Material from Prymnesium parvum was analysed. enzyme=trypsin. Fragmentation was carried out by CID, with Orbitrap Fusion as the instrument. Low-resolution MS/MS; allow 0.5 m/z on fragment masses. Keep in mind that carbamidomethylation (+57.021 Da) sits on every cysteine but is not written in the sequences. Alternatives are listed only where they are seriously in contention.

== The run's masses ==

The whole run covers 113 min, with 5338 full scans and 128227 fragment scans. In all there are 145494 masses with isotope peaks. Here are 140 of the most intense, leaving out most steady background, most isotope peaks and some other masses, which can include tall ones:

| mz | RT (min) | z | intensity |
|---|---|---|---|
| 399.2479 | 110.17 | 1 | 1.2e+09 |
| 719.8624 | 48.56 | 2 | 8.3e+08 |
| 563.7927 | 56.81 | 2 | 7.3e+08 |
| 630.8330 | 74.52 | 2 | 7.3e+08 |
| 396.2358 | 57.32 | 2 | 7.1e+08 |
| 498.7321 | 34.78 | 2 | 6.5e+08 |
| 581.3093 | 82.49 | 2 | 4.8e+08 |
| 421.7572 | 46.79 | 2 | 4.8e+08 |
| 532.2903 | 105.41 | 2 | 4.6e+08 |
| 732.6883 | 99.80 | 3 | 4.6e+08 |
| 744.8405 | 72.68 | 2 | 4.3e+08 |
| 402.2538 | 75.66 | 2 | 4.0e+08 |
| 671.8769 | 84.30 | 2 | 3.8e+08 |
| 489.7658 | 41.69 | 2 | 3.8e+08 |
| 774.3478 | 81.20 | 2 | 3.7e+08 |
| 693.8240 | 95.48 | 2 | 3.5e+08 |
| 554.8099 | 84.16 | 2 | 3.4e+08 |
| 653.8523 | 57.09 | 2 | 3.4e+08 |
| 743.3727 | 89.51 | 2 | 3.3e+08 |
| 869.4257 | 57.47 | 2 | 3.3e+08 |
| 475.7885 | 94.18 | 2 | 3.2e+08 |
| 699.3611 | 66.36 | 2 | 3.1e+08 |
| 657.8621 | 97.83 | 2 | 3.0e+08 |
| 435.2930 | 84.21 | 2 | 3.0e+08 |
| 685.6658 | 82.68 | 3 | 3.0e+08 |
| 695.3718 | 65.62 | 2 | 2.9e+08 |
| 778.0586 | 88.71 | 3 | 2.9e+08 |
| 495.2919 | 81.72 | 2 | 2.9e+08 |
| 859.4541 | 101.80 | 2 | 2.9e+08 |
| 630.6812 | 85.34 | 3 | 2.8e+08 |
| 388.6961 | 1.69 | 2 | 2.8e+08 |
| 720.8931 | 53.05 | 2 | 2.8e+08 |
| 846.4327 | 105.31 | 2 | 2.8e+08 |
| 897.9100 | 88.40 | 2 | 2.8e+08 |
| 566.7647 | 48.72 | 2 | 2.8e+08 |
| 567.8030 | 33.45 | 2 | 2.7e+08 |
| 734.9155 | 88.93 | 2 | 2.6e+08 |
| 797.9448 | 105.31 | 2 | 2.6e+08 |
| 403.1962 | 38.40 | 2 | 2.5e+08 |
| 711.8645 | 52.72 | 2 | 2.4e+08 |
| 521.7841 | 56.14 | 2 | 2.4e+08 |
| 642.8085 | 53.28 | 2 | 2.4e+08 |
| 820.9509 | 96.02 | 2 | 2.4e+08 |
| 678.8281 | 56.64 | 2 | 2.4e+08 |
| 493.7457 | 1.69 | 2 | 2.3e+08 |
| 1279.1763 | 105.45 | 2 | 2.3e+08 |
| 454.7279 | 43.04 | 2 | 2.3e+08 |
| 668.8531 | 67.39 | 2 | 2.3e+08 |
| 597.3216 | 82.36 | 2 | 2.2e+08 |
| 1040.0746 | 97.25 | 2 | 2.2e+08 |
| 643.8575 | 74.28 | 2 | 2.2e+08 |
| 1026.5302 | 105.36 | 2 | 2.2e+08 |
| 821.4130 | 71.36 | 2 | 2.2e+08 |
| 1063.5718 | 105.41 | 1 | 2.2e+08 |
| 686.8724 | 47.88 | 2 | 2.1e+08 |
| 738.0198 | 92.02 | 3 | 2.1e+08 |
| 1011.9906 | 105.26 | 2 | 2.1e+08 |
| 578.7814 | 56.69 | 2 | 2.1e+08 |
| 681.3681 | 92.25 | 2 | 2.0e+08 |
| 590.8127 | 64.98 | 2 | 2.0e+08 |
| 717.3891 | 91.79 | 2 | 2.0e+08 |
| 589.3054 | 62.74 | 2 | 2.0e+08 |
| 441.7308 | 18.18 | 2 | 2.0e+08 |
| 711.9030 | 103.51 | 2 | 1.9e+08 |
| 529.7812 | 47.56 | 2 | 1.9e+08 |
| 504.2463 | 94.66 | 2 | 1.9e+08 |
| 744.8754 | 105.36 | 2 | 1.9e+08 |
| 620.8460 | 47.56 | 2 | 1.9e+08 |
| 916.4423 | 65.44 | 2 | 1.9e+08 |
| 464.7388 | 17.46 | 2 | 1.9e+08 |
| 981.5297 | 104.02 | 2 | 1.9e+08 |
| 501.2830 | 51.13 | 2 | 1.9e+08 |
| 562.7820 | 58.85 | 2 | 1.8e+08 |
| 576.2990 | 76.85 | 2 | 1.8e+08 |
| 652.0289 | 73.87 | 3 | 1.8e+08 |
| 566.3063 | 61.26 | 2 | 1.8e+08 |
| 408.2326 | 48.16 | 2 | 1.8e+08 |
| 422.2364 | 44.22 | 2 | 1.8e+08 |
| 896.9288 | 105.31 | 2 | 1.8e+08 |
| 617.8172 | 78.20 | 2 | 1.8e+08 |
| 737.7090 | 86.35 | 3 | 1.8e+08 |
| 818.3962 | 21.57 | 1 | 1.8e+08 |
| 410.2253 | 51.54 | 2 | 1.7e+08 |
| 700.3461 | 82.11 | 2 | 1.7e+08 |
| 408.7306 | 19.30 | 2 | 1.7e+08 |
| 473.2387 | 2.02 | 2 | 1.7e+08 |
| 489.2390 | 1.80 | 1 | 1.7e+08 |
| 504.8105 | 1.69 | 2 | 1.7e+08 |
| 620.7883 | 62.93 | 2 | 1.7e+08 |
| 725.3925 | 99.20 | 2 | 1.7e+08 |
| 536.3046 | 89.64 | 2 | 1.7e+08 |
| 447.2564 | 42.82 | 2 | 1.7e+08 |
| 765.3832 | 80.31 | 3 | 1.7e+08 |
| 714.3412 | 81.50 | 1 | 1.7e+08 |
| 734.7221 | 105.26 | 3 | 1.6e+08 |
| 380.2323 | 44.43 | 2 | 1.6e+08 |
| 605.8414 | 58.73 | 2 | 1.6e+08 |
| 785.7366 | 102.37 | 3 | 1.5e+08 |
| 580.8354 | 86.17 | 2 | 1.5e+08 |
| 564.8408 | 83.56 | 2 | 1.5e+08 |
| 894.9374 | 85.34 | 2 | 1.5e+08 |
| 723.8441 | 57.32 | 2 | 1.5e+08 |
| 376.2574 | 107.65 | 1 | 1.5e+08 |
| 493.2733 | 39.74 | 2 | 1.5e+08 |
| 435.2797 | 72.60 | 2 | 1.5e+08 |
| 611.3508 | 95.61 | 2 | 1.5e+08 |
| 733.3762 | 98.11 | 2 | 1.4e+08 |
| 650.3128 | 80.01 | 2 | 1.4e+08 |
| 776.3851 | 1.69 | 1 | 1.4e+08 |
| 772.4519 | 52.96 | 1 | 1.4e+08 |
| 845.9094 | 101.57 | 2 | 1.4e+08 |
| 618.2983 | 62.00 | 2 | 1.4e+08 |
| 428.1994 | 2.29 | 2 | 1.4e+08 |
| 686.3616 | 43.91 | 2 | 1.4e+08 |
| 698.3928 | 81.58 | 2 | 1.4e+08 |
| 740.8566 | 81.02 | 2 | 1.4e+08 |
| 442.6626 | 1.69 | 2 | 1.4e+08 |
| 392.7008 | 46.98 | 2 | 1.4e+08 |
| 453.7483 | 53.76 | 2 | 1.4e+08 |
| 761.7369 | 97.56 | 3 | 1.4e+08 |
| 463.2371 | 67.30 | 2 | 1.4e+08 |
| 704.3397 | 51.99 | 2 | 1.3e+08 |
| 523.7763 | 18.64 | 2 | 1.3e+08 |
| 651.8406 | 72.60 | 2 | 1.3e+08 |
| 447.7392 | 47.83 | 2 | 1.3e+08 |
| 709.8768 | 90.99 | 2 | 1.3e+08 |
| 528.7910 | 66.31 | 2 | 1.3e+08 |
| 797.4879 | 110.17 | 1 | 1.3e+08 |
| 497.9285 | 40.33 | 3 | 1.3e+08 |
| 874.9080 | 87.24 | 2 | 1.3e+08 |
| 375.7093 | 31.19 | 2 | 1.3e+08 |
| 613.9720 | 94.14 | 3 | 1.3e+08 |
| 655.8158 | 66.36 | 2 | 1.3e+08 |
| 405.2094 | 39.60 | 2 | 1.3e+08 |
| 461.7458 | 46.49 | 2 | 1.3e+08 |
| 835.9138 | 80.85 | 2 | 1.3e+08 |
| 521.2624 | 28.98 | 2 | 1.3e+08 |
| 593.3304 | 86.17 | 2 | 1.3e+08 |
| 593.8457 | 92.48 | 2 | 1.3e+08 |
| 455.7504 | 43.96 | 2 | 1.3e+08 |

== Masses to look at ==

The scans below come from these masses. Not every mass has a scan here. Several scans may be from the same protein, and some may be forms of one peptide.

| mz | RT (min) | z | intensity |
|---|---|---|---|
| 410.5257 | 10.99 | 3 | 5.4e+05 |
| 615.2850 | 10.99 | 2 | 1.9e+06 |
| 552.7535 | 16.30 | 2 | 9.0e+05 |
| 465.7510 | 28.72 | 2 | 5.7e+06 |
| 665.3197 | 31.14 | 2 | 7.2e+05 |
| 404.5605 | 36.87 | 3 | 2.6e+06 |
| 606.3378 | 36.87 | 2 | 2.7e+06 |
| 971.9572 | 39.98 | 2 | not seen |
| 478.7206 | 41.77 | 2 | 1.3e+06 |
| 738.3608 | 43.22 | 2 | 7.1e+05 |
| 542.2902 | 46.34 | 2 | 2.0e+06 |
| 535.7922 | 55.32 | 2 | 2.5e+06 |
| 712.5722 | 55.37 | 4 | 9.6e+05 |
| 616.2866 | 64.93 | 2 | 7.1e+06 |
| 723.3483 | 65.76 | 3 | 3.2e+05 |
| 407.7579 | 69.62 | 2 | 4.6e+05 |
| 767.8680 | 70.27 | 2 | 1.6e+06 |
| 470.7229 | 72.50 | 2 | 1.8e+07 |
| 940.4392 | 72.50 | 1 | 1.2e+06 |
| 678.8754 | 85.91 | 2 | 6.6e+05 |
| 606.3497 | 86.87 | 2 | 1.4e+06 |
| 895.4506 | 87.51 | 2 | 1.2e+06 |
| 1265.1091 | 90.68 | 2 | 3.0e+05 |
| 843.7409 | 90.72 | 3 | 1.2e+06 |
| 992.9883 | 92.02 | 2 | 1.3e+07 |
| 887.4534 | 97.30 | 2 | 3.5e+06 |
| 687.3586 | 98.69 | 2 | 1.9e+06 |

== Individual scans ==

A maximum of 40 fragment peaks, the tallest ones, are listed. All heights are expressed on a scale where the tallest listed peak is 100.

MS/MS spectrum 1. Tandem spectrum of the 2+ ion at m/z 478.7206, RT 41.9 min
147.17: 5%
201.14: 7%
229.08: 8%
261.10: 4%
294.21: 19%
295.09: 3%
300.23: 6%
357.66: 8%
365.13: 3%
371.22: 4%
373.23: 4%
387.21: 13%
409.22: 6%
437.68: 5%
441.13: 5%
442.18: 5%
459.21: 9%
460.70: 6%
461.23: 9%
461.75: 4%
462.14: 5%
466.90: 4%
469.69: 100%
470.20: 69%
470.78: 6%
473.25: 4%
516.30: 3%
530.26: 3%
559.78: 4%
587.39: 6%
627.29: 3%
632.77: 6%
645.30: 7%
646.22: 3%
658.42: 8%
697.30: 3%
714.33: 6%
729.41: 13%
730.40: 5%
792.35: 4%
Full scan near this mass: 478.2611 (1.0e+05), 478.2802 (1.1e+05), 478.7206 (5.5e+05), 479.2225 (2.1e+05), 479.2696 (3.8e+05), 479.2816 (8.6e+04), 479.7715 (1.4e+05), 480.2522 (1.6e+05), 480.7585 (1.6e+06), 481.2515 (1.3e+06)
Annotated peaks: 147.17: y1; 294.21: y2; 409.22: y3; 627.29: y5; 714.33: y6; 357.66: y6 2+; 697.30: y6-NH3; 459.21: b4-H2O; 530.26: b5-H2O; 645.30: b6-H2O; 792.35: b7-H2O; 469.69: p-H2O 2+; 646.22: b6-H2O M+1
Candidates:
- ELSM(ox)ADFK (very high)
Protein: Glutathione peroxidase (AB1Y20_021877, A0AB34JNL6)

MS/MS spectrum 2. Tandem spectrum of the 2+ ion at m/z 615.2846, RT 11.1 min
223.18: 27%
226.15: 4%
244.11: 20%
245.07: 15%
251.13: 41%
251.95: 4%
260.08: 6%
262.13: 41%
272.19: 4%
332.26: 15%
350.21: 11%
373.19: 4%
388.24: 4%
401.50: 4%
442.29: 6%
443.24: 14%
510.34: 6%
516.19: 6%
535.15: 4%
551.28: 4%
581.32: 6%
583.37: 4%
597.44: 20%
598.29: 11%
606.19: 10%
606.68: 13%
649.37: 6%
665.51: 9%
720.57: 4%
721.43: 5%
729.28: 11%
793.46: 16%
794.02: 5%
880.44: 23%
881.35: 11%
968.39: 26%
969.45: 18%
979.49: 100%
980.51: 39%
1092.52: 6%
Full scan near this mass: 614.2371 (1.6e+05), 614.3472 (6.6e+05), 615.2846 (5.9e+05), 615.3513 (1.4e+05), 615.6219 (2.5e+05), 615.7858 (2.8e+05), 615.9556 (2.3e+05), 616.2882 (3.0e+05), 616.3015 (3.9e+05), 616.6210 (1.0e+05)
Annotated peaks: 262.13: y2; 535.15: y5; 649.37: y6; 880.44: y8; 979.49: y9; 1092.52: y10; 251.13: b2; 350.21: b3; 510.34: b4; 581.32: b5; 968.39: b9; 244.11: y2-H2O; 332.26: b3-H2O; 223.18: a2; 606.19: p-H2O 2+; 881.35: y8 M+1; 969.45: b9 M+1; 980.51: y9 M+1
Candidates:
- HIVCANTGDSR (very high)
Protein: PPM-type phosphatase domain-containing protein (AB1Y20_010151, A0AB34K2U0)

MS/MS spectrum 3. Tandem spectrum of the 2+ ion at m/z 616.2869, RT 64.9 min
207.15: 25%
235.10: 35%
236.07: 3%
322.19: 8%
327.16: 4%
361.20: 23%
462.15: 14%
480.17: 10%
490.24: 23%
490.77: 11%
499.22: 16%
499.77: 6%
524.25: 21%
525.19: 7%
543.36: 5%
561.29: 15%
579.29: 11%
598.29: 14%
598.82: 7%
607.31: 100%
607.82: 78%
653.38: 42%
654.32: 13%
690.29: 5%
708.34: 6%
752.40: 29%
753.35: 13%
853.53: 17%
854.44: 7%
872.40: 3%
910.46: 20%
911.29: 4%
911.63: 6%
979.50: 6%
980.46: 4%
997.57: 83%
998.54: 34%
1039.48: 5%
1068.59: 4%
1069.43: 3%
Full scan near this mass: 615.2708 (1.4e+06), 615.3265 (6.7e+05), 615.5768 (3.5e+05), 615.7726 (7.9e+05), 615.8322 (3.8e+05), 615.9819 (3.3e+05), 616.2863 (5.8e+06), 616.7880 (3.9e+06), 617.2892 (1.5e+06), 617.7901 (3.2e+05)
Annotated peaks: 524.25: y3; 653.38: y4; 752.40: y5; 853.53: y6; 910.46: y7; 997.57: y8; 499.22: y8 2+; 1068.59: y9; 235.10: b2; 322.19: b3; 480.17: b5; 579.29: b6; 708.34: b7; 979.50: y8-H2O; 490.24: y8-H2O 2+; 462.15: b5-H2O; 561.29: b6-H2O; 690.29: b7-H2O; 1039.48: b9-H2O; 207.15: a2; 361.20: y2 or b4-H2O; 607.31: p-H2O 2+; 525.19: y3 M+1; 654.32: y4 M+1; 753.35: y5 M+1; 854.44: y6 M+1; 911.29: y7 M+1; 998.54: y8 M+1; 1069.43: y9 M+1
Candidates:
- YASGTVEYWR (very high)
Protein: Uncharacterized protein (AB1Y20_001520, A0AB34KDY1)

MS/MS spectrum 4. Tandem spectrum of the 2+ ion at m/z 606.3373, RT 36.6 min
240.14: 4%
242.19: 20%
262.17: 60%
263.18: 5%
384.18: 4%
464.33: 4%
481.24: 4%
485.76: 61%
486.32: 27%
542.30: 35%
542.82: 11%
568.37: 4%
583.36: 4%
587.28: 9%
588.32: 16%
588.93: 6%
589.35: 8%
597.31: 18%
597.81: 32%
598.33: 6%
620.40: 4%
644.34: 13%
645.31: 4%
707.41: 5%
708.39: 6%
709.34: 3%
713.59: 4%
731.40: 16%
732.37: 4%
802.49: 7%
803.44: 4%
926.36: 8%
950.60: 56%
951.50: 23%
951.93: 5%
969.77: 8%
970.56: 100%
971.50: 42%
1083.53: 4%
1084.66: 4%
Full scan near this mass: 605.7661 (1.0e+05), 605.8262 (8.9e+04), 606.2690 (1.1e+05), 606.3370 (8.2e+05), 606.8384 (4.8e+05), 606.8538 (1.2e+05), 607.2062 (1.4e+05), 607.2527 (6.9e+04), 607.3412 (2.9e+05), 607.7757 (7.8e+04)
Annotated peaks: 262.17: y2; 587.28: y5; 644.34: y6; 731.40: y7; 802.49: y8; 970.56: y10; 485.76: y10 2+; 1083.53: y11; 542.30: y11 2+; 242.19: b2; 481.24: b5; 568.37: b6; 950.60: b10; 464.33: b5-NH3; 597.31: p-H2O 2+; 645.31: y6 M+1; 732.37: y7 M+1; 803.44: y8 M+1; 951.50: b10 M+1; 971.50: y10 M+1
Candidates:
- KLPAASGPLDSR (very high)
Protein: Uncharacterized protein (AB1Y20_001520, A0AB34KDY1)

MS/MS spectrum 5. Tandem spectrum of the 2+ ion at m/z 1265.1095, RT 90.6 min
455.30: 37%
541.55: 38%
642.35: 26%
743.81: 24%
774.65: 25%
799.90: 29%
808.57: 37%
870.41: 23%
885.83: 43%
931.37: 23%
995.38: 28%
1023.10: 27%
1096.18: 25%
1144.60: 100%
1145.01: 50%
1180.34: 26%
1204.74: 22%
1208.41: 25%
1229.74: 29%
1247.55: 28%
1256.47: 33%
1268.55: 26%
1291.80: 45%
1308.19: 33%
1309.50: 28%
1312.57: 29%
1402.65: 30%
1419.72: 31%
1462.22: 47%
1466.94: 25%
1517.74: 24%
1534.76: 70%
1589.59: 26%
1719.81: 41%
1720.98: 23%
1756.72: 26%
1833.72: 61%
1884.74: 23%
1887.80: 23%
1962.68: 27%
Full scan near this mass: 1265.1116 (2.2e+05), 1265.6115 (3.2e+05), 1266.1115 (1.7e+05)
Annotated peaks: 541.55: y5; 642.35: y6; 1204.74: y12; 1291.80: y13; 1419.72: y14; 1534.76: y15; 1719.81: y17; 1833.72: y18; 1962.68: y19; 1096.18: y21 2+; 1144.60: y22 2+; 995.38: b9; 1756.72: b17; 1887.80: b18; 1517.74: y15-NH3; 1256.47: p-H2O 2+; 1720.98: y17 M+1
Candidates:
- QLPEVENGQDQSGSTSVMTLVGPR (very high)
Protein: PPM-type phosphatase domain-containing protein (AB1Y20_010151, A0AB34K2U0)

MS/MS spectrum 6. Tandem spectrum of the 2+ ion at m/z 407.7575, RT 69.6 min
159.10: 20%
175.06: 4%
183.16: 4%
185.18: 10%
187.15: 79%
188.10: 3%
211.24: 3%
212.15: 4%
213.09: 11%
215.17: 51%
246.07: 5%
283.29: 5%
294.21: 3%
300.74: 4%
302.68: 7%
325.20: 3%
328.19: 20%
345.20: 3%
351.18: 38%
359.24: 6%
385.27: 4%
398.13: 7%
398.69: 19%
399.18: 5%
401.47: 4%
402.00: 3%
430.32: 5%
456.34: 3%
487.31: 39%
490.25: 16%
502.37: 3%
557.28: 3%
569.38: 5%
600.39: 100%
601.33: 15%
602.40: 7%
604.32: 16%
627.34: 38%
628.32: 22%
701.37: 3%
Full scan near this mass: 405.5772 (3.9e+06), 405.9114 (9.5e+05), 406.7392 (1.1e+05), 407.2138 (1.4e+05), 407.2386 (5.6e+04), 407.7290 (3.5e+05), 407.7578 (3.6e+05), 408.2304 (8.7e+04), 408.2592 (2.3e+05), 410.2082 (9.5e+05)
Annotated peaks: 175.06: y1; 246.07: y2; 359.24: y3; 430.32: y4; 487.31: y5; 600.39: y6; 300.74: y6 2+; 215.17: b2; 328.19: b3; 385.27: b4; 456.34: b5; 569.38: b6; 187.15: a2; 398.69: p-H2O 2+; 601.33: y6 M+1
Candidates:
- TLLGALAR (very high)
Protein: Uncharacterized protein (AB1Y20_003931, A0AB34J8F6)

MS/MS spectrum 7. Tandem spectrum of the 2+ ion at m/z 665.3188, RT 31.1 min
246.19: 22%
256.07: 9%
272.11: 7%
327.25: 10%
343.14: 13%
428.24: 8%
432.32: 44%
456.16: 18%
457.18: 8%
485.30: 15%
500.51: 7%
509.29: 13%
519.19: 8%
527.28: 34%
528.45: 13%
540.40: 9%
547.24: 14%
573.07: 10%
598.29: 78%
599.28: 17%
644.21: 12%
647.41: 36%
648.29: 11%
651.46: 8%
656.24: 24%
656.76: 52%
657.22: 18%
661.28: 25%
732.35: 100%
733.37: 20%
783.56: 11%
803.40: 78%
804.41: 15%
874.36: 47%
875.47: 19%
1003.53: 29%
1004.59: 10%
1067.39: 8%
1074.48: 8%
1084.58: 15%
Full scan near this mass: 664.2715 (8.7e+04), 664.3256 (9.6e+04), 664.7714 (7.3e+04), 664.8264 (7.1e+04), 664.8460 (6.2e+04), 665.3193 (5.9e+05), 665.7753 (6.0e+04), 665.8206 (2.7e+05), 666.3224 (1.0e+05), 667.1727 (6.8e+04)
Annotated peaks: 246.19: y2; 432.32: y4; 547.24: y5; 661.28: y6; 732.35: y7; 803.40: y8; 874.36: y9; 1003.53: y10; 1074.48: y11; 256.07: b3; 327.25: b4; 456.16: b5; 527.28: b6; 598.29: b7; 1084.58: b12; 644.21: y6-NH3; 509.29: b6-H2O; 1067.39: b12-NH3; 428.24: a5; 656.76: p-H2O 2+; 528.45: b6 M+1; 599.28: b7 M+1; 733.37: y7 M+1; 804.41: y8 M+1; 875.47: y9 M+1; 1004.59: y10 M+1
Candidates:
- LAAAEAAANDGEAR (very high)
Protein: CobW/HypB/UreG nucleotide-binding domain-containing protein (AB1Y20_009468, A0AB34K491)

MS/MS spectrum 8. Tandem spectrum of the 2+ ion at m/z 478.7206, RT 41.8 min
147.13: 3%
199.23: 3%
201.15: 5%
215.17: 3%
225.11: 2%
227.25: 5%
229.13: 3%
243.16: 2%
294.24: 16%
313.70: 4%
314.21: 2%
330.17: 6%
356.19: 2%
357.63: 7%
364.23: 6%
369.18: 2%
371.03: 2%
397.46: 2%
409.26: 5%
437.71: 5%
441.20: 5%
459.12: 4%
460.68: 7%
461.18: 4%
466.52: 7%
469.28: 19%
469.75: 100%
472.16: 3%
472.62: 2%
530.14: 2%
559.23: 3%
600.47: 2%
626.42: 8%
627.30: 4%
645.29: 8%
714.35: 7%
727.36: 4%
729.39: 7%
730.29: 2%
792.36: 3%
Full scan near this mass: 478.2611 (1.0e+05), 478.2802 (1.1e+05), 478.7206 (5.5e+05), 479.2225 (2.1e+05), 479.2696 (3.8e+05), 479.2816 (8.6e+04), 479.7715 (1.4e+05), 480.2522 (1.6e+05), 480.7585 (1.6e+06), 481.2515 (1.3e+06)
Same precursor as scan 1 and at about the same time. Recurring here: that scan's y1, y2, y3 and y6.
Annotated peaks: 147.13: y1; 294.24: y2; 409.26: y3; 314.21: y5 2+; 714.35: y6; 243.16: b2; 330.17: b3; 225.11: b2-H2O; 459.12: b4-H2O; 645.29: b6-H2O; 792.36: b7-H2O; 215.17: a2; 469.75: p-H2O 2+
Candidates:
- ELSM(ox)ADFK (very high)
Protein: Glutathione peroxidase (AB1Y20_021877, A0AB34JNL6)

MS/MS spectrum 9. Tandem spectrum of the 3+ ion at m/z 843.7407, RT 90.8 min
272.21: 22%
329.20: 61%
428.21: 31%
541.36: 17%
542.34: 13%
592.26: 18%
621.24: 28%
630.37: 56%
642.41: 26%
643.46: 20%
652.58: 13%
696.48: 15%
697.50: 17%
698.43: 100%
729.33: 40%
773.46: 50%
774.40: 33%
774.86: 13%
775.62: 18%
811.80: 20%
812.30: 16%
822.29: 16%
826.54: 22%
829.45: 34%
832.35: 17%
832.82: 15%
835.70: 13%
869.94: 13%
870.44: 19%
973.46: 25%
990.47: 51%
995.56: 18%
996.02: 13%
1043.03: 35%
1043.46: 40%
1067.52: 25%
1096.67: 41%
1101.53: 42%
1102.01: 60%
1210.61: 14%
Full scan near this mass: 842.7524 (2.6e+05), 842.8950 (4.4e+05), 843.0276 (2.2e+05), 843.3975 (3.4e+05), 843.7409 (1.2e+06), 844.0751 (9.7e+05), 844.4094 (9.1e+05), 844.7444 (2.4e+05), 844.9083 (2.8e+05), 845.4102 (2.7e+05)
The same neutral mass as scan 5, at another charge and at about the same time. The peaks in common include scan 5's b9, y5 and y6.
Annotated peaks: 272.21: y2; 329.20: y3; 428.21: y4; 541.36: y5; 642.41: y6; 773.46: y7; 832.35: y16 2+; 696.48: b6; 995.56: b9; 829.45: b16 2+; 869.94: b17-H2O 2+; 1210.61: a11; 774.40: y7 M+1
Candidates:
- QLPEVENGQDQSGSTSVMTLVGPR (high)
Protein: PPM-type phosphatase domain-containing protein (AB1Y20_010151, A0AB34K2U0)

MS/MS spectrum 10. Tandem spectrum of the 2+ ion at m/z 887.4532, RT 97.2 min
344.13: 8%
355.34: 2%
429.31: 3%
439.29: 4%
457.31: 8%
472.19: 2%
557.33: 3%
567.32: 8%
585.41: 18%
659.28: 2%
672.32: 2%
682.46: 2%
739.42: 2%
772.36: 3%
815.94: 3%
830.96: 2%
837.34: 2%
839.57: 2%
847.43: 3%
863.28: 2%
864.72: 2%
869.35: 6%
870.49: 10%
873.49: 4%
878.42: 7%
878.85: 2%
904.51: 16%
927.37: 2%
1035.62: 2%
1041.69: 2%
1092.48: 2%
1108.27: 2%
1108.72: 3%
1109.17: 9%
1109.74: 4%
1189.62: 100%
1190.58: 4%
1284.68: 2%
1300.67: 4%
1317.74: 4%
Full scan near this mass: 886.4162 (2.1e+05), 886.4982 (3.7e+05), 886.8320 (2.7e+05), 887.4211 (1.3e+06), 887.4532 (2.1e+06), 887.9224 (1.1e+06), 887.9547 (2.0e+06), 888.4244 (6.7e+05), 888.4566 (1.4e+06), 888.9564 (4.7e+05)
Annotated peaks: 904.51: y8; 1092.48: y10; 1189.62: y11; 1317.74: y12; 659.28: y12 2+; 772.36: y14 2+; 344.13: b3; 457.31: b4; 585.41: b5; 682.46: b6; 739.42: b7; 870.49: b8; 1300.67: y12-NH3; 439.29: b4-H2O; 567.32: b5-H2O; 429.31: a4; 557.33: a5; 878.42: p-H2O 2+; 1190.58: y11 M+1
Candidates:
- TELLQPGMPDEAFVVK (very high)
Protein: PPM-type phosphatase domain-containing protein (AB1Y20_010151, A0AB34K2U0)

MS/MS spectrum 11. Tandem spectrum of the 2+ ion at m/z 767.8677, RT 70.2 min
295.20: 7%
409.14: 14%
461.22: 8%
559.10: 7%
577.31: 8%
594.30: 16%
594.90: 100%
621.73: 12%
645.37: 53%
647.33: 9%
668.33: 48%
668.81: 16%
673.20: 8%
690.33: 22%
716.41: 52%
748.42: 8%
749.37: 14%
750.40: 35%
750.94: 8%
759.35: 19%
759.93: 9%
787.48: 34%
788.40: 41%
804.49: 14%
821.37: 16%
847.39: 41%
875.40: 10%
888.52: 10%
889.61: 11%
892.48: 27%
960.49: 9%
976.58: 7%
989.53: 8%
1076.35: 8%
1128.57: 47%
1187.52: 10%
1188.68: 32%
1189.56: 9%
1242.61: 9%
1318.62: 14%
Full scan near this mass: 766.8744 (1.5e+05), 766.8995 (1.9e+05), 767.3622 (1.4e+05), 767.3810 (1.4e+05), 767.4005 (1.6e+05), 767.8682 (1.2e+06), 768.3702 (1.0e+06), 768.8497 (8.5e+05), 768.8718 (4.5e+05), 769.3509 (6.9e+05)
Annotated peaks: 690.33: y6; 787.48: y7; 888.52: y8; 989.53: y9; 1187.52: y11; 594.30: y11 2+; 647.33: b6; 748.42: b7; 960.49: b9; 673.20: y6-NH3
Candidates:
- AEFPTTTPDETLGR (high)
Protein: fructokinase (AB1Y20_004268, A0AB34J9Z2)

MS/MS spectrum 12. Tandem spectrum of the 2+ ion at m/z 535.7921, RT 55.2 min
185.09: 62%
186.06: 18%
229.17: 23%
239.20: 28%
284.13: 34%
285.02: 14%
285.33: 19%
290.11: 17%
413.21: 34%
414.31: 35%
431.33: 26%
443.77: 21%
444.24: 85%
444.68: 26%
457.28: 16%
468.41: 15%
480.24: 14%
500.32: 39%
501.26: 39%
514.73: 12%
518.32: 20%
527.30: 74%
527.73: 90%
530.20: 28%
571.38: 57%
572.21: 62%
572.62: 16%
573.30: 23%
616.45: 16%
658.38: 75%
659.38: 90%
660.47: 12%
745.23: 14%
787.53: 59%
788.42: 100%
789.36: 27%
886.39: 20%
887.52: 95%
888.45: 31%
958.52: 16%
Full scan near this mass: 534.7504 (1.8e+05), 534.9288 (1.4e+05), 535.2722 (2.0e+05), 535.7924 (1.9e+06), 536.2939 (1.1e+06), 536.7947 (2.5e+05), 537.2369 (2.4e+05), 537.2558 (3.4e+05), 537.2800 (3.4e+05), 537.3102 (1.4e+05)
Annotated peaks: 290.11: y2; 571.38: y5; 658.38: y6; 787.53: y7; 886.39: y8; 443.77: y8 2+; 185.09: b2; 284.13: b3; 413.21: b4; 500.32: b5; 457.28: y4-NH3
Candidates:
- LAVESPALDR (very high)
Protein: Transmembrane protein (AB1Y20_016495, A0AB34ICJ6)

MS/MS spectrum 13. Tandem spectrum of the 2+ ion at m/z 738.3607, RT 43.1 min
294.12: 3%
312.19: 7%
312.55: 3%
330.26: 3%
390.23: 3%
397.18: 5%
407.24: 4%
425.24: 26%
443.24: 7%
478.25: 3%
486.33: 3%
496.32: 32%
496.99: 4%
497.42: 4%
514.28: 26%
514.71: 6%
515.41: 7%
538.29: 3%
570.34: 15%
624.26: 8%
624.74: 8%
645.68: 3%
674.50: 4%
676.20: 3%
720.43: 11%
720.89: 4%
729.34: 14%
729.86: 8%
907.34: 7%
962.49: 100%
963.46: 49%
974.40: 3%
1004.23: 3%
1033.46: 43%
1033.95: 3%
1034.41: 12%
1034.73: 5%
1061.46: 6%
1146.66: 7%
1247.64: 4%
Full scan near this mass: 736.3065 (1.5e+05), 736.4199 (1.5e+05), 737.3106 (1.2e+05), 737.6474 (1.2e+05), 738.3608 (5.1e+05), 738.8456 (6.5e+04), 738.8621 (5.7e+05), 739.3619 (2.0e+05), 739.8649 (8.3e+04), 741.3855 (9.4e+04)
Annotated peaks: 390.23: y4; 962.49: y10; 1033.46: y11; 1146.66: y12; 1247.64: y13; 624.26: y13 2+; 330.26: b3; 514.28: b5; 312.19: b3-H2O; 425.24: b4-H2O; 496.32: b5-H2O; 486.33: a5; 729.34: p-H2O 2+; 963.46: y10 M+1
Candidates:
- EVTIAPDTSTAGEGK (high)
Protein: Uncharacterized protein (AB1Y20_012892, A0AB34IJV5)

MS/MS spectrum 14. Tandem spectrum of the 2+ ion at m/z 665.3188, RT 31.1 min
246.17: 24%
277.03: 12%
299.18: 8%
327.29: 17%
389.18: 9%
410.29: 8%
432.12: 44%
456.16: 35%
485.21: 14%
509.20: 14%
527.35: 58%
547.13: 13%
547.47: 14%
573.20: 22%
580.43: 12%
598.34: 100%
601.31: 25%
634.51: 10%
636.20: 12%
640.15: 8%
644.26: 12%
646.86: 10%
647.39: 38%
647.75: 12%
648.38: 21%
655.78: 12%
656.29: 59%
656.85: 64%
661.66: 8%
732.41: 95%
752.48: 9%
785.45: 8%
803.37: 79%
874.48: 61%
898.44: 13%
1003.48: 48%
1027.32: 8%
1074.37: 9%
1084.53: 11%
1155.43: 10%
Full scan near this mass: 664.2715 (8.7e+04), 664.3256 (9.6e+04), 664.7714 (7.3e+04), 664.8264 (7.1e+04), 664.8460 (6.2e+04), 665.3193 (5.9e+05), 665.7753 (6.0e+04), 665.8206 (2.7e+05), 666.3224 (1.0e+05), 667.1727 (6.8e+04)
Same precursor as scan 7 and at about the same time. The peaks in common include that scan's y2, y4, y5, y7, y8, y9, y10 and y11.
Annotated peaks: 246.17: y2; 432.12: y4; 547.47: y5; 732.41: y7; 803.37: y8; 874.48: y9; 1003.48: y10; 1074.37: y11; 573.20: y12 2+; 327.29: b4; 456.16: b5; 527.35: b6; 598.34: b7; 898.44: b10; 1084.53: b12; 1155.43: b13; 644.26: y6-NH3; 785.45: y8-H2O; 509.20: b6-H2O; 580.43: b7-H2O; 299.18: a4; 656.29: p-H2O 2+
Candidates:
- LAAAEAAANDGEAR (very high)
Protein: CobW/HypB/UreG nucleotide-binding domain-containing protein (AB1Y20_009468, A0AB34K491)

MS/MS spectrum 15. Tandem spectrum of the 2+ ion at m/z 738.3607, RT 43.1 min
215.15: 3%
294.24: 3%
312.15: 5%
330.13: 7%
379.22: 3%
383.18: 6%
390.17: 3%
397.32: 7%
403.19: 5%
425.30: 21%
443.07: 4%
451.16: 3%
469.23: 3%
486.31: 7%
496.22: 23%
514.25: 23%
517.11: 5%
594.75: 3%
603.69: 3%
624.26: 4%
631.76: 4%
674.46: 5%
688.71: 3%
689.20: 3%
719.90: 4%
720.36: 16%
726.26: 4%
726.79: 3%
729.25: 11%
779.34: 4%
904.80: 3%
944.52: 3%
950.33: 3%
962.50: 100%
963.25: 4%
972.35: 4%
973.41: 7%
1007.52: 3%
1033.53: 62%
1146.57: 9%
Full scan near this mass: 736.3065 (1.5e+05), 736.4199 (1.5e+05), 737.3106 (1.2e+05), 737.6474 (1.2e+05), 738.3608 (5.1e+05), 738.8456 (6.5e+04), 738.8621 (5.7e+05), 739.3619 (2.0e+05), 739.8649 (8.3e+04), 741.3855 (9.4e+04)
Same precursor as scan 13 and at about the same time. Shared peaks include that scan's b3, b5, y4, y10, y11, y12 and y13 2+.
Annotated peaks: 390.17: y4; 962.50: y10; 1033.53: y11; 1146.57: y12; 624.26: y13 2+; 330.13: b3; 514.25: b5; 726.26: b7; 944.52: y10-H2O; 312.15: b3-H2O; 425.30: b4-H2O; 496.22: b5-H2O; 486.31: a5; 729.25: p-H2O 2+
Candidates:
- EVTIAPDTSTAGEGK (high)
Protein: Uncharacterized protein (AB1Y20_012892, A0AB34IJV5)

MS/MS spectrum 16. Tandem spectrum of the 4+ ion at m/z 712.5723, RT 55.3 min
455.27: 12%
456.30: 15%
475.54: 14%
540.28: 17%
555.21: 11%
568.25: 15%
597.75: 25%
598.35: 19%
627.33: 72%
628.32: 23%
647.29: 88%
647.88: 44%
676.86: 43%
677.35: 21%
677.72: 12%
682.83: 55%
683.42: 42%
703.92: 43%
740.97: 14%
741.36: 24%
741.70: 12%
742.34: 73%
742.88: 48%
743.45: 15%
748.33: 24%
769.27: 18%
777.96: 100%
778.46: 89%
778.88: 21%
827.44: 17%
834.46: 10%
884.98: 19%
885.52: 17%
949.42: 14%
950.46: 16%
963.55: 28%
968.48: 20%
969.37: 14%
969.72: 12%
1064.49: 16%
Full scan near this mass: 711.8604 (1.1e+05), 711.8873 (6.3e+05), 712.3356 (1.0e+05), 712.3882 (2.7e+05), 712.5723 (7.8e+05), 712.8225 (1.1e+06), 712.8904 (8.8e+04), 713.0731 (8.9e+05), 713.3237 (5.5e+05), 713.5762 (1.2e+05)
Annotated peaks: 742.34: y13 2+; 777.96: y14 2+; 827.44: y15 2+; 884.98: y16 2+; 949.42: y17 2+; 627.33: b6; 950.46: b9; 540.28: b10 2+; 597.75: b11 2+; 647.29: b12 2+; 682.83: b13 2+; 748.33: b14 2+; 834.46: y8-NH3; 963.55: y9-NH3; 628.32: b6 M+1
Candidates:
- NGRPSDPPEEDVAMNEEEGAEPKPPR (high)
Protein: PPM-type phosphatase domain-containing protein (AB1Y20_010151, A0AB34K2U0)

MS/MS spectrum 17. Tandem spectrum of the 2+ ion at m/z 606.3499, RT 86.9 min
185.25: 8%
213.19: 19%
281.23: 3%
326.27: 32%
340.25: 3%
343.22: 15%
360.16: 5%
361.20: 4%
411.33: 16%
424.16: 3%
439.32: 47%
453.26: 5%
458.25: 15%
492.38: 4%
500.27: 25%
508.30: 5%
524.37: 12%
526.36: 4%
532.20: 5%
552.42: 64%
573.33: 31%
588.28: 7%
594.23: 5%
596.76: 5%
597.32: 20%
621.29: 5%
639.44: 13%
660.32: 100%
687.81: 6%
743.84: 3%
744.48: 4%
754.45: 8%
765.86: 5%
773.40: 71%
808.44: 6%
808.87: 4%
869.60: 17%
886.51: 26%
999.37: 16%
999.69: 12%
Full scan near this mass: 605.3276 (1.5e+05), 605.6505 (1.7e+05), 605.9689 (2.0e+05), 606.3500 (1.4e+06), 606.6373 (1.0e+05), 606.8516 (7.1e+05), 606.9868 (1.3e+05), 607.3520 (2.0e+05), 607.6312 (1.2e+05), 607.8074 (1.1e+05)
Annotated peaks: 343.22: y3; 458.25: y4; 573.33: y5; 660.32: y6; 773.40: y7; 886.51: y8; 999.37: y9; 500.27: y9 2+; 213.19: b2; 326.27: b3; 439.32: b4; 552.42: b5; 639.44: b6; 754.45: b7; 869.60: b8; 185.25: a2; 411.33: a4; 524.37: a5; 597.32: p-H2O 2+
Candidates:
- LVLLLSDDPAR (very high)
Protein: Transmembrane protein (AB1Y20_016495, A0AB34ICJ6)

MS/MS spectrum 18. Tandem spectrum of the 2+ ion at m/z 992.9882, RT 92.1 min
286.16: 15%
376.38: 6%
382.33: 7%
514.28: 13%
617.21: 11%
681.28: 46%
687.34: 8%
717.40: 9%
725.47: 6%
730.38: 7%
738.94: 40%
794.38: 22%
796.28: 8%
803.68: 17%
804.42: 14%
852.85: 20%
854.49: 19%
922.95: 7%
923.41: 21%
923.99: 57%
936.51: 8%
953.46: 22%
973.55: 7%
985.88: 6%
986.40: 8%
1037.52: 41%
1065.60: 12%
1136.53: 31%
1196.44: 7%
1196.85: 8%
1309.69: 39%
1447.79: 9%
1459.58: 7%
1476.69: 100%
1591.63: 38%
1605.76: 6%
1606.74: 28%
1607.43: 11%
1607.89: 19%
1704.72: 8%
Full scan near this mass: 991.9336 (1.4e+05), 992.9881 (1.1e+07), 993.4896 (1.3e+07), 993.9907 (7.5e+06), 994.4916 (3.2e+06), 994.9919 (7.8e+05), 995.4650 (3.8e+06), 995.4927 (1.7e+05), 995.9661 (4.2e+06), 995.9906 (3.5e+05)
Annotated peaks: no ion series assigned
Candidates: no confident match

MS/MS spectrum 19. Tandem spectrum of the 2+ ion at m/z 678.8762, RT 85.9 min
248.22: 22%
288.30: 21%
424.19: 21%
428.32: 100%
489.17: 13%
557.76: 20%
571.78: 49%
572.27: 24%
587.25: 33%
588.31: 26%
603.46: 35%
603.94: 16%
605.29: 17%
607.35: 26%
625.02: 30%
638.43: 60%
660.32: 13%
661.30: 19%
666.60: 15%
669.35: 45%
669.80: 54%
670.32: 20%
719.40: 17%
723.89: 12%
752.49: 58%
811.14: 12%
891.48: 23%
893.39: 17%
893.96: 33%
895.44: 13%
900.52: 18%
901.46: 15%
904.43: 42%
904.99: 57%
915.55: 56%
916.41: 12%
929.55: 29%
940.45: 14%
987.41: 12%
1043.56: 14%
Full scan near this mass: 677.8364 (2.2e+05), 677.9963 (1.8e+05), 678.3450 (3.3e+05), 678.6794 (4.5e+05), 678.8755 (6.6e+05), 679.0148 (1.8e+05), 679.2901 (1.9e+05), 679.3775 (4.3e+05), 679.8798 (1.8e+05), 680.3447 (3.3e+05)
Annotated peaks: 428.32: y4; 638.43: y6; 752.49: y7; 915.55: y8; 1043.56: y9; 557.76: y10 2+; 605.29: b5; 719.40: b6; 929.55: b8; 424.19: b4-H2O; 587.25: b5-H2O; 669.80: p-H2O 2+; 916.41: y8 M+1
Candidates:
- ELAQYNPLPALK (very high)
Protein: Uncharacterized protein (AB1Y20_012892, A0AB34IJV5)

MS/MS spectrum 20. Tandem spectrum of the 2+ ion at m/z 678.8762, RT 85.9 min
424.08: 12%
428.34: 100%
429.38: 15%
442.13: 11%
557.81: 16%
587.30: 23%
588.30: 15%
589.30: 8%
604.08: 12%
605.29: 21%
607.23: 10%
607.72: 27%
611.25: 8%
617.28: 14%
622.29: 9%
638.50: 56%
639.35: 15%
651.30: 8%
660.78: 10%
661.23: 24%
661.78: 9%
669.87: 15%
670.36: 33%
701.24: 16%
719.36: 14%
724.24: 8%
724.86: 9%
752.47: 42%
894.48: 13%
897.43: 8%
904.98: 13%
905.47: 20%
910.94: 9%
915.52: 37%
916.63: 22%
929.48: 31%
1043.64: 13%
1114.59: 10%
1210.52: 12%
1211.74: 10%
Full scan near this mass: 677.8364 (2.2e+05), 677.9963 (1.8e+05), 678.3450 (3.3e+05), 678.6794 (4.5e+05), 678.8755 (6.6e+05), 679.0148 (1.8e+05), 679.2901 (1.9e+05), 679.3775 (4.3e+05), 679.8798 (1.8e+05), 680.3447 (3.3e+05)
The same precursor as scan 19 and at about the same time. Recurring here: that scan's b6, b8, y4, y6, y7, y8, y9 and y10 2+.
Annotated peaks: 428.34: y4; 638.50: y6; 752.47: y7; 915.52: y8; 1043.64: y9; 1114.59: y10; 557.81: y10 2+; 442.13: b4; 605.29: b5; 719.36: b6; 929.48: b8; 1210.52: b11; 587.30: b5-H2O; 701.24: b6-H2O; 670.36: p-H2O 2+; 429.38: y4 M+1; 639.35: y6 M+1; 916.63: y8 M+1
Candidates:
- ELAQYNPLPALK (very high)
Protein: Uncharacterized protein (AB1Y20_012892, A0AB34IJV5)

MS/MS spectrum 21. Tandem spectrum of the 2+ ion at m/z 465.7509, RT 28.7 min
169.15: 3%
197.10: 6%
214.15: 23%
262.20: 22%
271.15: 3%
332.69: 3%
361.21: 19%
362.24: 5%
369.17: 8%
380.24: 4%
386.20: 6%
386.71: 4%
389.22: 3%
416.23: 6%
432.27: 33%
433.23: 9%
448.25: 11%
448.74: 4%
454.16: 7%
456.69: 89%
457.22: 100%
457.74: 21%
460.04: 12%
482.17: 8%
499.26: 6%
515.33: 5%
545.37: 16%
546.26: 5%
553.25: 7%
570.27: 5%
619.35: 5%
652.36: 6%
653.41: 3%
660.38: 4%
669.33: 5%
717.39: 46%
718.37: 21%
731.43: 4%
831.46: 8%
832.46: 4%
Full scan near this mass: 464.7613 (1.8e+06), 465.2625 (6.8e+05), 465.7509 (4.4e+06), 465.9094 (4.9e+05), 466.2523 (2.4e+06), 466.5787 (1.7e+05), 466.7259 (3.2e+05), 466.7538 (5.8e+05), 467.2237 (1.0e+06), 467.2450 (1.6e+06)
Annotated peaks: 262.20: y2; 361.21: y3; 432.27: y4; 545.37: y5; 660.38: y6; 717.39: y7; 831.46: y8; 416.23: y8 2+; 214.15: b2; 271.15: b3; 386.20: b4; 499.26: b5; 570.27: b6; 669.33: b7; 197.10: b2-NH3; 369.17: b4-NH3; 482.17: b5-NH3; 553.25: b6-NH3; 652.36: b7-NH3; 456.69: p-H2O 2+; 362.24: y3 M+1; 433.23: y4 M+1; 546.26: y5 M+1; 653.41: b7-NH3 M+1; 718.37: y7 M+1; 832.46: y8 M+1
Candidates:
- VNGDLAVSR (very high)
Protein: PPM-type phosphatase domain-containing protein (AB1Y20_010151, A0AB34K2U0)

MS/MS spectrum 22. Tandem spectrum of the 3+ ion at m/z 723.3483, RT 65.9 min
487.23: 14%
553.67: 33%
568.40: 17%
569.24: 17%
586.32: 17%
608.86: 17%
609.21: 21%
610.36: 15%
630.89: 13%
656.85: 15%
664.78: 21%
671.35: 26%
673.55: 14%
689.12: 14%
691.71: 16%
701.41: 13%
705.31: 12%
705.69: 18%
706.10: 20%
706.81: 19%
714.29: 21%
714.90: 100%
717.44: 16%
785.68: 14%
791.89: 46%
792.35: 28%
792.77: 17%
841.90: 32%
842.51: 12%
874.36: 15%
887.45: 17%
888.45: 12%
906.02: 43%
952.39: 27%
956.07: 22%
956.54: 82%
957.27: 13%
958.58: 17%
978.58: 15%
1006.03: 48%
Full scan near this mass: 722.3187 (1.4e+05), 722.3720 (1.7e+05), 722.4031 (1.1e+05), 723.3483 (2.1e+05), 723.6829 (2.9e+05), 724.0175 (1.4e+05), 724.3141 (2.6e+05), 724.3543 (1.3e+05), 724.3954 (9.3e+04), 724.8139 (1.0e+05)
Annotated peaks: 553.67: y10 2+; 791.89: y15 2+; 841.90: y16 2+; 956.07: y18 2+; 487.23: b5; 586.32: b6; 568.40: b6-H2O; 609.21: b13 2+ or y5-NH3; 717.44: p-H2O 3+
Candidates:
- SAVTQVPHEGGPGPEVTCFAK (high)
Protein: Uncharacterized protein (AB1Y20_017636, A0AB34JNQ8)

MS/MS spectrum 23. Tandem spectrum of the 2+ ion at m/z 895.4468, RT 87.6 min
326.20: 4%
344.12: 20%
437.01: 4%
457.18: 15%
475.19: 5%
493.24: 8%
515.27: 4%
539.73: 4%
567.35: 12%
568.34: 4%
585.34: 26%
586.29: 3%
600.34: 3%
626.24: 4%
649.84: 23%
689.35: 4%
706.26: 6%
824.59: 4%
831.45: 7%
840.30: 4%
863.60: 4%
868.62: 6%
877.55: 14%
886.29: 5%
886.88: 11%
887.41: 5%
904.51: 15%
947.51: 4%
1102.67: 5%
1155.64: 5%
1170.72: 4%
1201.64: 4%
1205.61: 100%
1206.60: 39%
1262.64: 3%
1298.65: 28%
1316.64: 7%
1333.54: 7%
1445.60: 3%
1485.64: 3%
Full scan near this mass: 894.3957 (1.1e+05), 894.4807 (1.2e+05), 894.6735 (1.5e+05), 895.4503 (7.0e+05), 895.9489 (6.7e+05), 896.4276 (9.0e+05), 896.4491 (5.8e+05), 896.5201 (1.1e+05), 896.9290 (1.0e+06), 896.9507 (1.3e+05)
Relative to scan 10, the neutral mass is about 15.99 Da heavier. The peaks in common include that scan's b3, b4, b5 and y8. Shifted by that mass: that scan's y11 to 1205.61, y12 to 1333.54.
Annotated peaks: 904.51: y8; 1205.61: y11; 1333.54: y12; 344.12: b3; 457.18: b4; 585.34: b5; 1298.65: b12; 1445.60: b13; 475.19: y4-NH3; 1316.64: y12-NH3; 326.20: b3-H2O; 567.35: b5-H2O; 868.62: b8-H2O; 586.29: b5 M+1; 1206.60: y11 M+1
Candidates:
- TELLQPGM(ox)PDEAFVVK (high)
Protein: PPM-type phosphatase domain-containing protein (AB1Y20_010151, A0AB34K2U0)

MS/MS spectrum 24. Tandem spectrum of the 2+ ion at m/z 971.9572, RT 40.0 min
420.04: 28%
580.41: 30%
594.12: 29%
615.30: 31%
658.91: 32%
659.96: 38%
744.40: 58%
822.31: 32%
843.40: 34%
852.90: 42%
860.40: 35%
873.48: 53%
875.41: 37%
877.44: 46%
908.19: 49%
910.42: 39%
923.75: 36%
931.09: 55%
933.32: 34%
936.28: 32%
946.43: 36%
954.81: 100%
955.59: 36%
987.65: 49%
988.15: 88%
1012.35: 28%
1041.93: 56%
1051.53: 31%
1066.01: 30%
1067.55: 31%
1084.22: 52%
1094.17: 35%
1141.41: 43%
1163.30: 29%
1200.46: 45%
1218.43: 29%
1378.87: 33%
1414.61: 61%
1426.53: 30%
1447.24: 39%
Annotated peaks: 987.65: y10; 1200.46: y12; 936.28: y18 2+; 615.30: b6; 1084.22: b10; 1141.41: b11; 1414.61: b14
Candidates:
- ASEVNNQNVQGSGEGSPIR (moderate)
Protein: Rotatin N-terminal domain-containing protein (AB1Y20_011652, A0AB34II21), if the peptide is right

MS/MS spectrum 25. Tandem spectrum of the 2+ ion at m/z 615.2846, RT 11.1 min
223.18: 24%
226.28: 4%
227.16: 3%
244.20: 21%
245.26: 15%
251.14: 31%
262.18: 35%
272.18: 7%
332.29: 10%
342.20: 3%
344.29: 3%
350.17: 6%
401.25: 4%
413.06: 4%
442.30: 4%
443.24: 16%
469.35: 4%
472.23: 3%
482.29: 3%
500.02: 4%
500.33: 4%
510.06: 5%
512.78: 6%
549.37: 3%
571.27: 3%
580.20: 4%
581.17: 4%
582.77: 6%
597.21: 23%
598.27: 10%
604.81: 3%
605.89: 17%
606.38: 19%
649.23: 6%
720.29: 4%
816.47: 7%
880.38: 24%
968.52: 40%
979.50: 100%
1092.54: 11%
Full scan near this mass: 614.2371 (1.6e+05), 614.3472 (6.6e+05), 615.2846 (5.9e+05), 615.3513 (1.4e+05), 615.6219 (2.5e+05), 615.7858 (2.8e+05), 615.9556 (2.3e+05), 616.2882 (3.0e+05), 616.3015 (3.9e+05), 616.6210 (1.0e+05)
The same precursor as scan 2 and at about the same time. Recurring here: scan 2's b3, b4, b9, y2, y6, y8, y9 and y10.
Annotated peaks: 262.18: y2; 649.23: y6; 720.29: y7; 880.38: y8; 979.50: y9; 1092.54: y10; 251.14: b2; 350.17: b3; 510.06: b4; 968.52: b9; 244.20: y2-H2O; 332.29: b3-H2O; 223.18: a2; 482.29: a4; 606.38: p-H2O 2+
Candidates:
- HIVCANTGDSR (very high)
Protein: PPM-type phosphatase domain-containing protein (AB1Y20_010151, A0AB34K2U0)

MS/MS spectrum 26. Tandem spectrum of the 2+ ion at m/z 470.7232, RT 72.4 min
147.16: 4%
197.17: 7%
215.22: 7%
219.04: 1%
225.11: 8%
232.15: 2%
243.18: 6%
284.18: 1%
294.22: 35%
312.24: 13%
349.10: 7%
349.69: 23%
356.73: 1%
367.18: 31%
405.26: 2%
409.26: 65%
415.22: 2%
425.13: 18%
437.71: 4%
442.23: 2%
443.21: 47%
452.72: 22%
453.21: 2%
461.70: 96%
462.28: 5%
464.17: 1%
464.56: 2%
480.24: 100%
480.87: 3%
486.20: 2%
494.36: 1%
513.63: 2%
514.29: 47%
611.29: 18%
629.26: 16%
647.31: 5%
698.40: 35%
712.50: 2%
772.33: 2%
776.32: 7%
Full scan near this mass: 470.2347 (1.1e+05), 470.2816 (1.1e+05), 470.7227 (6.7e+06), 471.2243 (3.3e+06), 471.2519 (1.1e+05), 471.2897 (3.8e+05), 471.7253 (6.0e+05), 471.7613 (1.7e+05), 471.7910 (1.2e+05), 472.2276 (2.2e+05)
Relative to scan 1, this peptide measures about 15.99 Da lighter. The peaks in common include scan 1's y1, y2 and y3. Shifted by that mass, divided by the ion's charge: scan 1's y5 to 611.29, y6 to 698.40, y6 2+ to 349.69.
Annotated peaks: 147.16: y1; 294.22: y2; 409.26: y3; 480.24: y4; 611.29: y5; 698.40: y6; 349.69: y6 2+; 243.18: b2; 647.31: b6; 225.11: b2-H2O; 312.24: b3-H2O; 443.21: b4-H2O; 514.29: b5-H2O; 629.26: b6-H2O; 776.32: b7-H2O; 215.22: a2; 461.70: p-H2O 2+
Candidates:
- ELSMADFK (very high)
Protein: Glutathione peroxidase (AB1Y20_021877, A0AB34JNL6)

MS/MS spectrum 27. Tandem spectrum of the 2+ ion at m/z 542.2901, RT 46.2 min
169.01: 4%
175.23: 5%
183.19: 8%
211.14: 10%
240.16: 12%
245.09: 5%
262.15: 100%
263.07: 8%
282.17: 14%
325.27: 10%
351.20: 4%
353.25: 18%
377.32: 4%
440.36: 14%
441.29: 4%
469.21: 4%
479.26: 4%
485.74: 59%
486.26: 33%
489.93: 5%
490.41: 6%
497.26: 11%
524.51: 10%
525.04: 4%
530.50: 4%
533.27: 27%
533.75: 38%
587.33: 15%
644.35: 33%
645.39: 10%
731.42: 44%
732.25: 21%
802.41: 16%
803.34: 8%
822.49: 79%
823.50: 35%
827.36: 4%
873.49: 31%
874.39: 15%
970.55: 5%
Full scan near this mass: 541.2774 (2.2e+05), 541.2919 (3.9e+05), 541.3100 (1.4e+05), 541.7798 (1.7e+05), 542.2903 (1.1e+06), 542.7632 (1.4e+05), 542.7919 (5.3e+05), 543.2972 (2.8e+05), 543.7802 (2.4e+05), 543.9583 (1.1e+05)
Against scan 4, this peptide measures about 128.09 Da lighter. Recurring here: that scan's y2, y5, y6, y7, y8, y10 and y10 2+. Shifted by that mass: scan 4's b5 to 353.25 (b4 here), b6 to 440.36 (b5 here), b10 to 822.49 (b9 here).
Annotated peaks: 175.23: y1; 262.15: y2; 377.32: y3; 490.41: y4; 587.33: y5; 644.35: y6; 731.42: y7; 802.41: y8; 873.49: y9; 970.55: y10; 485.74: y10 2+; 211.14: b2; 282.17: b3; 353.25: b4; 440.36: b5; 497.26: b6; 822.49: b9; 245.09: y2-NH3; 479.26: b6-H2O; 183.19: a2; 325.27: a4; 469.21: a6; 533.27: p-H2O 2+; 441.29: b5 M+1; 645.39: y6 M+1; 732.25: y7 M+1; 803.34: y8 M+1; 823.50: b9 M+1; 874.39: y9 M+1
Candidates:
- LPAASGPLDSR (very high)
Protein: Uncharacterized protein (AB1Y20_001520, A0AB34KDY1)

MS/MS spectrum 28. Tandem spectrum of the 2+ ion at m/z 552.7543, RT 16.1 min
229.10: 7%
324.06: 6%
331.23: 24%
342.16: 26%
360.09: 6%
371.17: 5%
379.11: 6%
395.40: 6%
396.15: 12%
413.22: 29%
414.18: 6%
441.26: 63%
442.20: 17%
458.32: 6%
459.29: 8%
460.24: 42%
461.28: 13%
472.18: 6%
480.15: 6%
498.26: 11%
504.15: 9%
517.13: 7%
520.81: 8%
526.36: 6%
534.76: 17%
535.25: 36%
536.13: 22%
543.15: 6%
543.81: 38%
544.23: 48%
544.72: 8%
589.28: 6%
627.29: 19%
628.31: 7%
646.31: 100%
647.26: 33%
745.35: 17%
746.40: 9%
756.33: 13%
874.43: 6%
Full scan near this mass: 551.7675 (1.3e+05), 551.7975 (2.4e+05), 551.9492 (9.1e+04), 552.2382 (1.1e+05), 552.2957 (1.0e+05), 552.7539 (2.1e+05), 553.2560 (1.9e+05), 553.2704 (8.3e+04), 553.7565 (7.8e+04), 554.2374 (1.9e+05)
Annotated peaks: 331.23: y3; 460.24: y4; 589.28: y5; 646.31: y6; 745.35: y7; 874.43: y8; 360.09: b3; 459.29: b4; 342.16: b3-H2O; 441.26: b4-H2O; 498.26: b5-H2O; 627.29: b6-H2O; 756.33: b7-H2O; 544.23: p-H2O 2+; 461.28: y4 M+1; 647.26: y6 M+1; 746.40: y7 M+1
Candidates:
- ETEVGEEPSK (very high)
Protein: PPM-type phosphatase domain-containing protein (AB1Y20_010151, A0AB34K2U0)

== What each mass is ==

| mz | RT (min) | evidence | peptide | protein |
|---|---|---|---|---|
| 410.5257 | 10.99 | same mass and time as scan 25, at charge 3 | HIVCANTGDSR | PPM-type phosphatase domain-containing protein (A0AB34K2U0) |
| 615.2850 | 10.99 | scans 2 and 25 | HIVCANTGDSR | PPM-type phosphatase domain-containing protein (A0AB34K2U0) |
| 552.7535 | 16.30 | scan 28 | ETEVGEEPSK | PPM-type phosphatase domain-containing protein (A0AB34K2U0) |
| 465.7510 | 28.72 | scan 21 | VNGDLAVSR | PPM-type phosphatase domain-containing protein (A0AB34K2U0) |
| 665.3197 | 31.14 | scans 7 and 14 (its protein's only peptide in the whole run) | LAAAEAAANDGEAR | CobW/HypB/UreG nucleotide-binding domain-containing protein (A0AB34K491) (rests on one peptide) |
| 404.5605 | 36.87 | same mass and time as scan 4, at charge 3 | KLPAASGPLDSR | Uncharacterized protein (A0AB34KDY1) |
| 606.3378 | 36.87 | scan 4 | KLPAASGPLDSR | Uncharacterized protein (A0AB34KDY1) |
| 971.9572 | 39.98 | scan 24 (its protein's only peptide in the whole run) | ASEVNNQNVQGSGEGSPIR (uncertain) | Rotatin N-terminal domain-containing protein (A0AB34II21), if the peptide is right (rests on one peptide) |
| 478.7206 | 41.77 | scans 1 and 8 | ELSM(ox)ADFK | Glutathione peroxidase (A0AB34JNL6) |
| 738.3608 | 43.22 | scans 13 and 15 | EVTIAPDTSTAGEGK | Uncharacterized protein (A0AB34IJV5) |
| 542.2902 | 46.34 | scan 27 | LPAASGPLDSR | Uncharacterized protein (A0AB34KDY1) |
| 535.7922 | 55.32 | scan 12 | LAVESPALDR | Transmembrane protein (A0AB34ICJ6) |
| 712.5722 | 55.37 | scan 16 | NGRPSDPPEEDVAMNEEEGAEPKPPR | PPM-type phosphatase domain-containing protein (A0AB34K2U0) |
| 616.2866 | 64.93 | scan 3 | YASGTVEYWR | Uncharacterized protein (A0AB34KDY1) |
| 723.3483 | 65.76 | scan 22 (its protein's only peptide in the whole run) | SAVTQVPHEGGPGPEVTCFAK | Uncharacterized protein (A0AB34JNQ8) (rests on one peptide) |
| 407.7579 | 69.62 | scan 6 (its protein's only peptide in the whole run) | TLLGALAR | Uncharacterized protein (A0AB34J8F6) (rests on one peptide) |
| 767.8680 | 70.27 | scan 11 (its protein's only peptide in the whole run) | AEFPTTTPDETLGR | fructokinase (A0AB34J9Z2) (rests on one peptide) |
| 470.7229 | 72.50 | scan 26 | ELSMADFK | Glutathione peroxidase (A0AB34JNL6) |
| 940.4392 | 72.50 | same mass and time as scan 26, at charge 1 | ELSMADFK | Glutathione peroxidase (A0AB34JNL6) |
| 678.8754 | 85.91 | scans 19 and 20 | ELAQYNPLPALK | Uncharacterized protein (A0AB34IJV5) |
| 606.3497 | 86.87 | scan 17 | LVLLLSDDPAR | Transmembrane protein (A0AB34ICJ6) |
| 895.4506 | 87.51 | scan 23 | TELLQPGM(ox)PDEAFVVK | PPM-type phosphatase domain-containing protein (A0AB34K2U0) |
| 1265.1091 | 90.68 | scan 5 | QLPEVENGQDQSGSTSVMTLVGPR | PPM-type phosphatase domain-containing protein (A0AB34K2U0) |
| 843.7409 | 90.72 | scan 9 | QLPEVENGQDQSGSTSVMTLVGPR | PPM-type phosphatase domain-containing protein (A0AB34K2U0) |
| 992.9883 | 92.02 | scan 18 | unknown | - |
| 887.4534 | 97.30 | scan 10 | TELLQPGMPDEAFVVK | PPM-type phosphatase domain-containing protein (A0AB34K2U0) |
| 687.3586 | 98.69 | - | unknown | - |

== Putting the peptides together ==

- Scans 2, 5, 9, 10, 16, 21, 23, 25 and 28: 6 peptides of PPM-type phosphatase domain-containing protein (AB1Y20_010151, A0AB34K2U0). These scans cover residues 13-22, 83-98, 116-150, 189-197 and 262-287 of its 331 residues.
- Scans 3, 4 and 27: 3 peptides of Uncharacterized protein (AB1Y20_001520, A0AB34KDY1). These scans cover residues 74-85 and 247-256 of its 265 residues.
- Scans 12 and 17: 2 peptides of Transmembrane protein (AB1Y20_016495, A0AB34ICJ6). These scans cover residues 485-495 and 519-528 of its 551 residues.
- Scans 13, 15, 19 and 20: 2 peptides of Uncharacterized protein (AB1Y20_012892, A0AB34IJV5). These scans cover residues 233-247 and 379-390 of its 569 residues.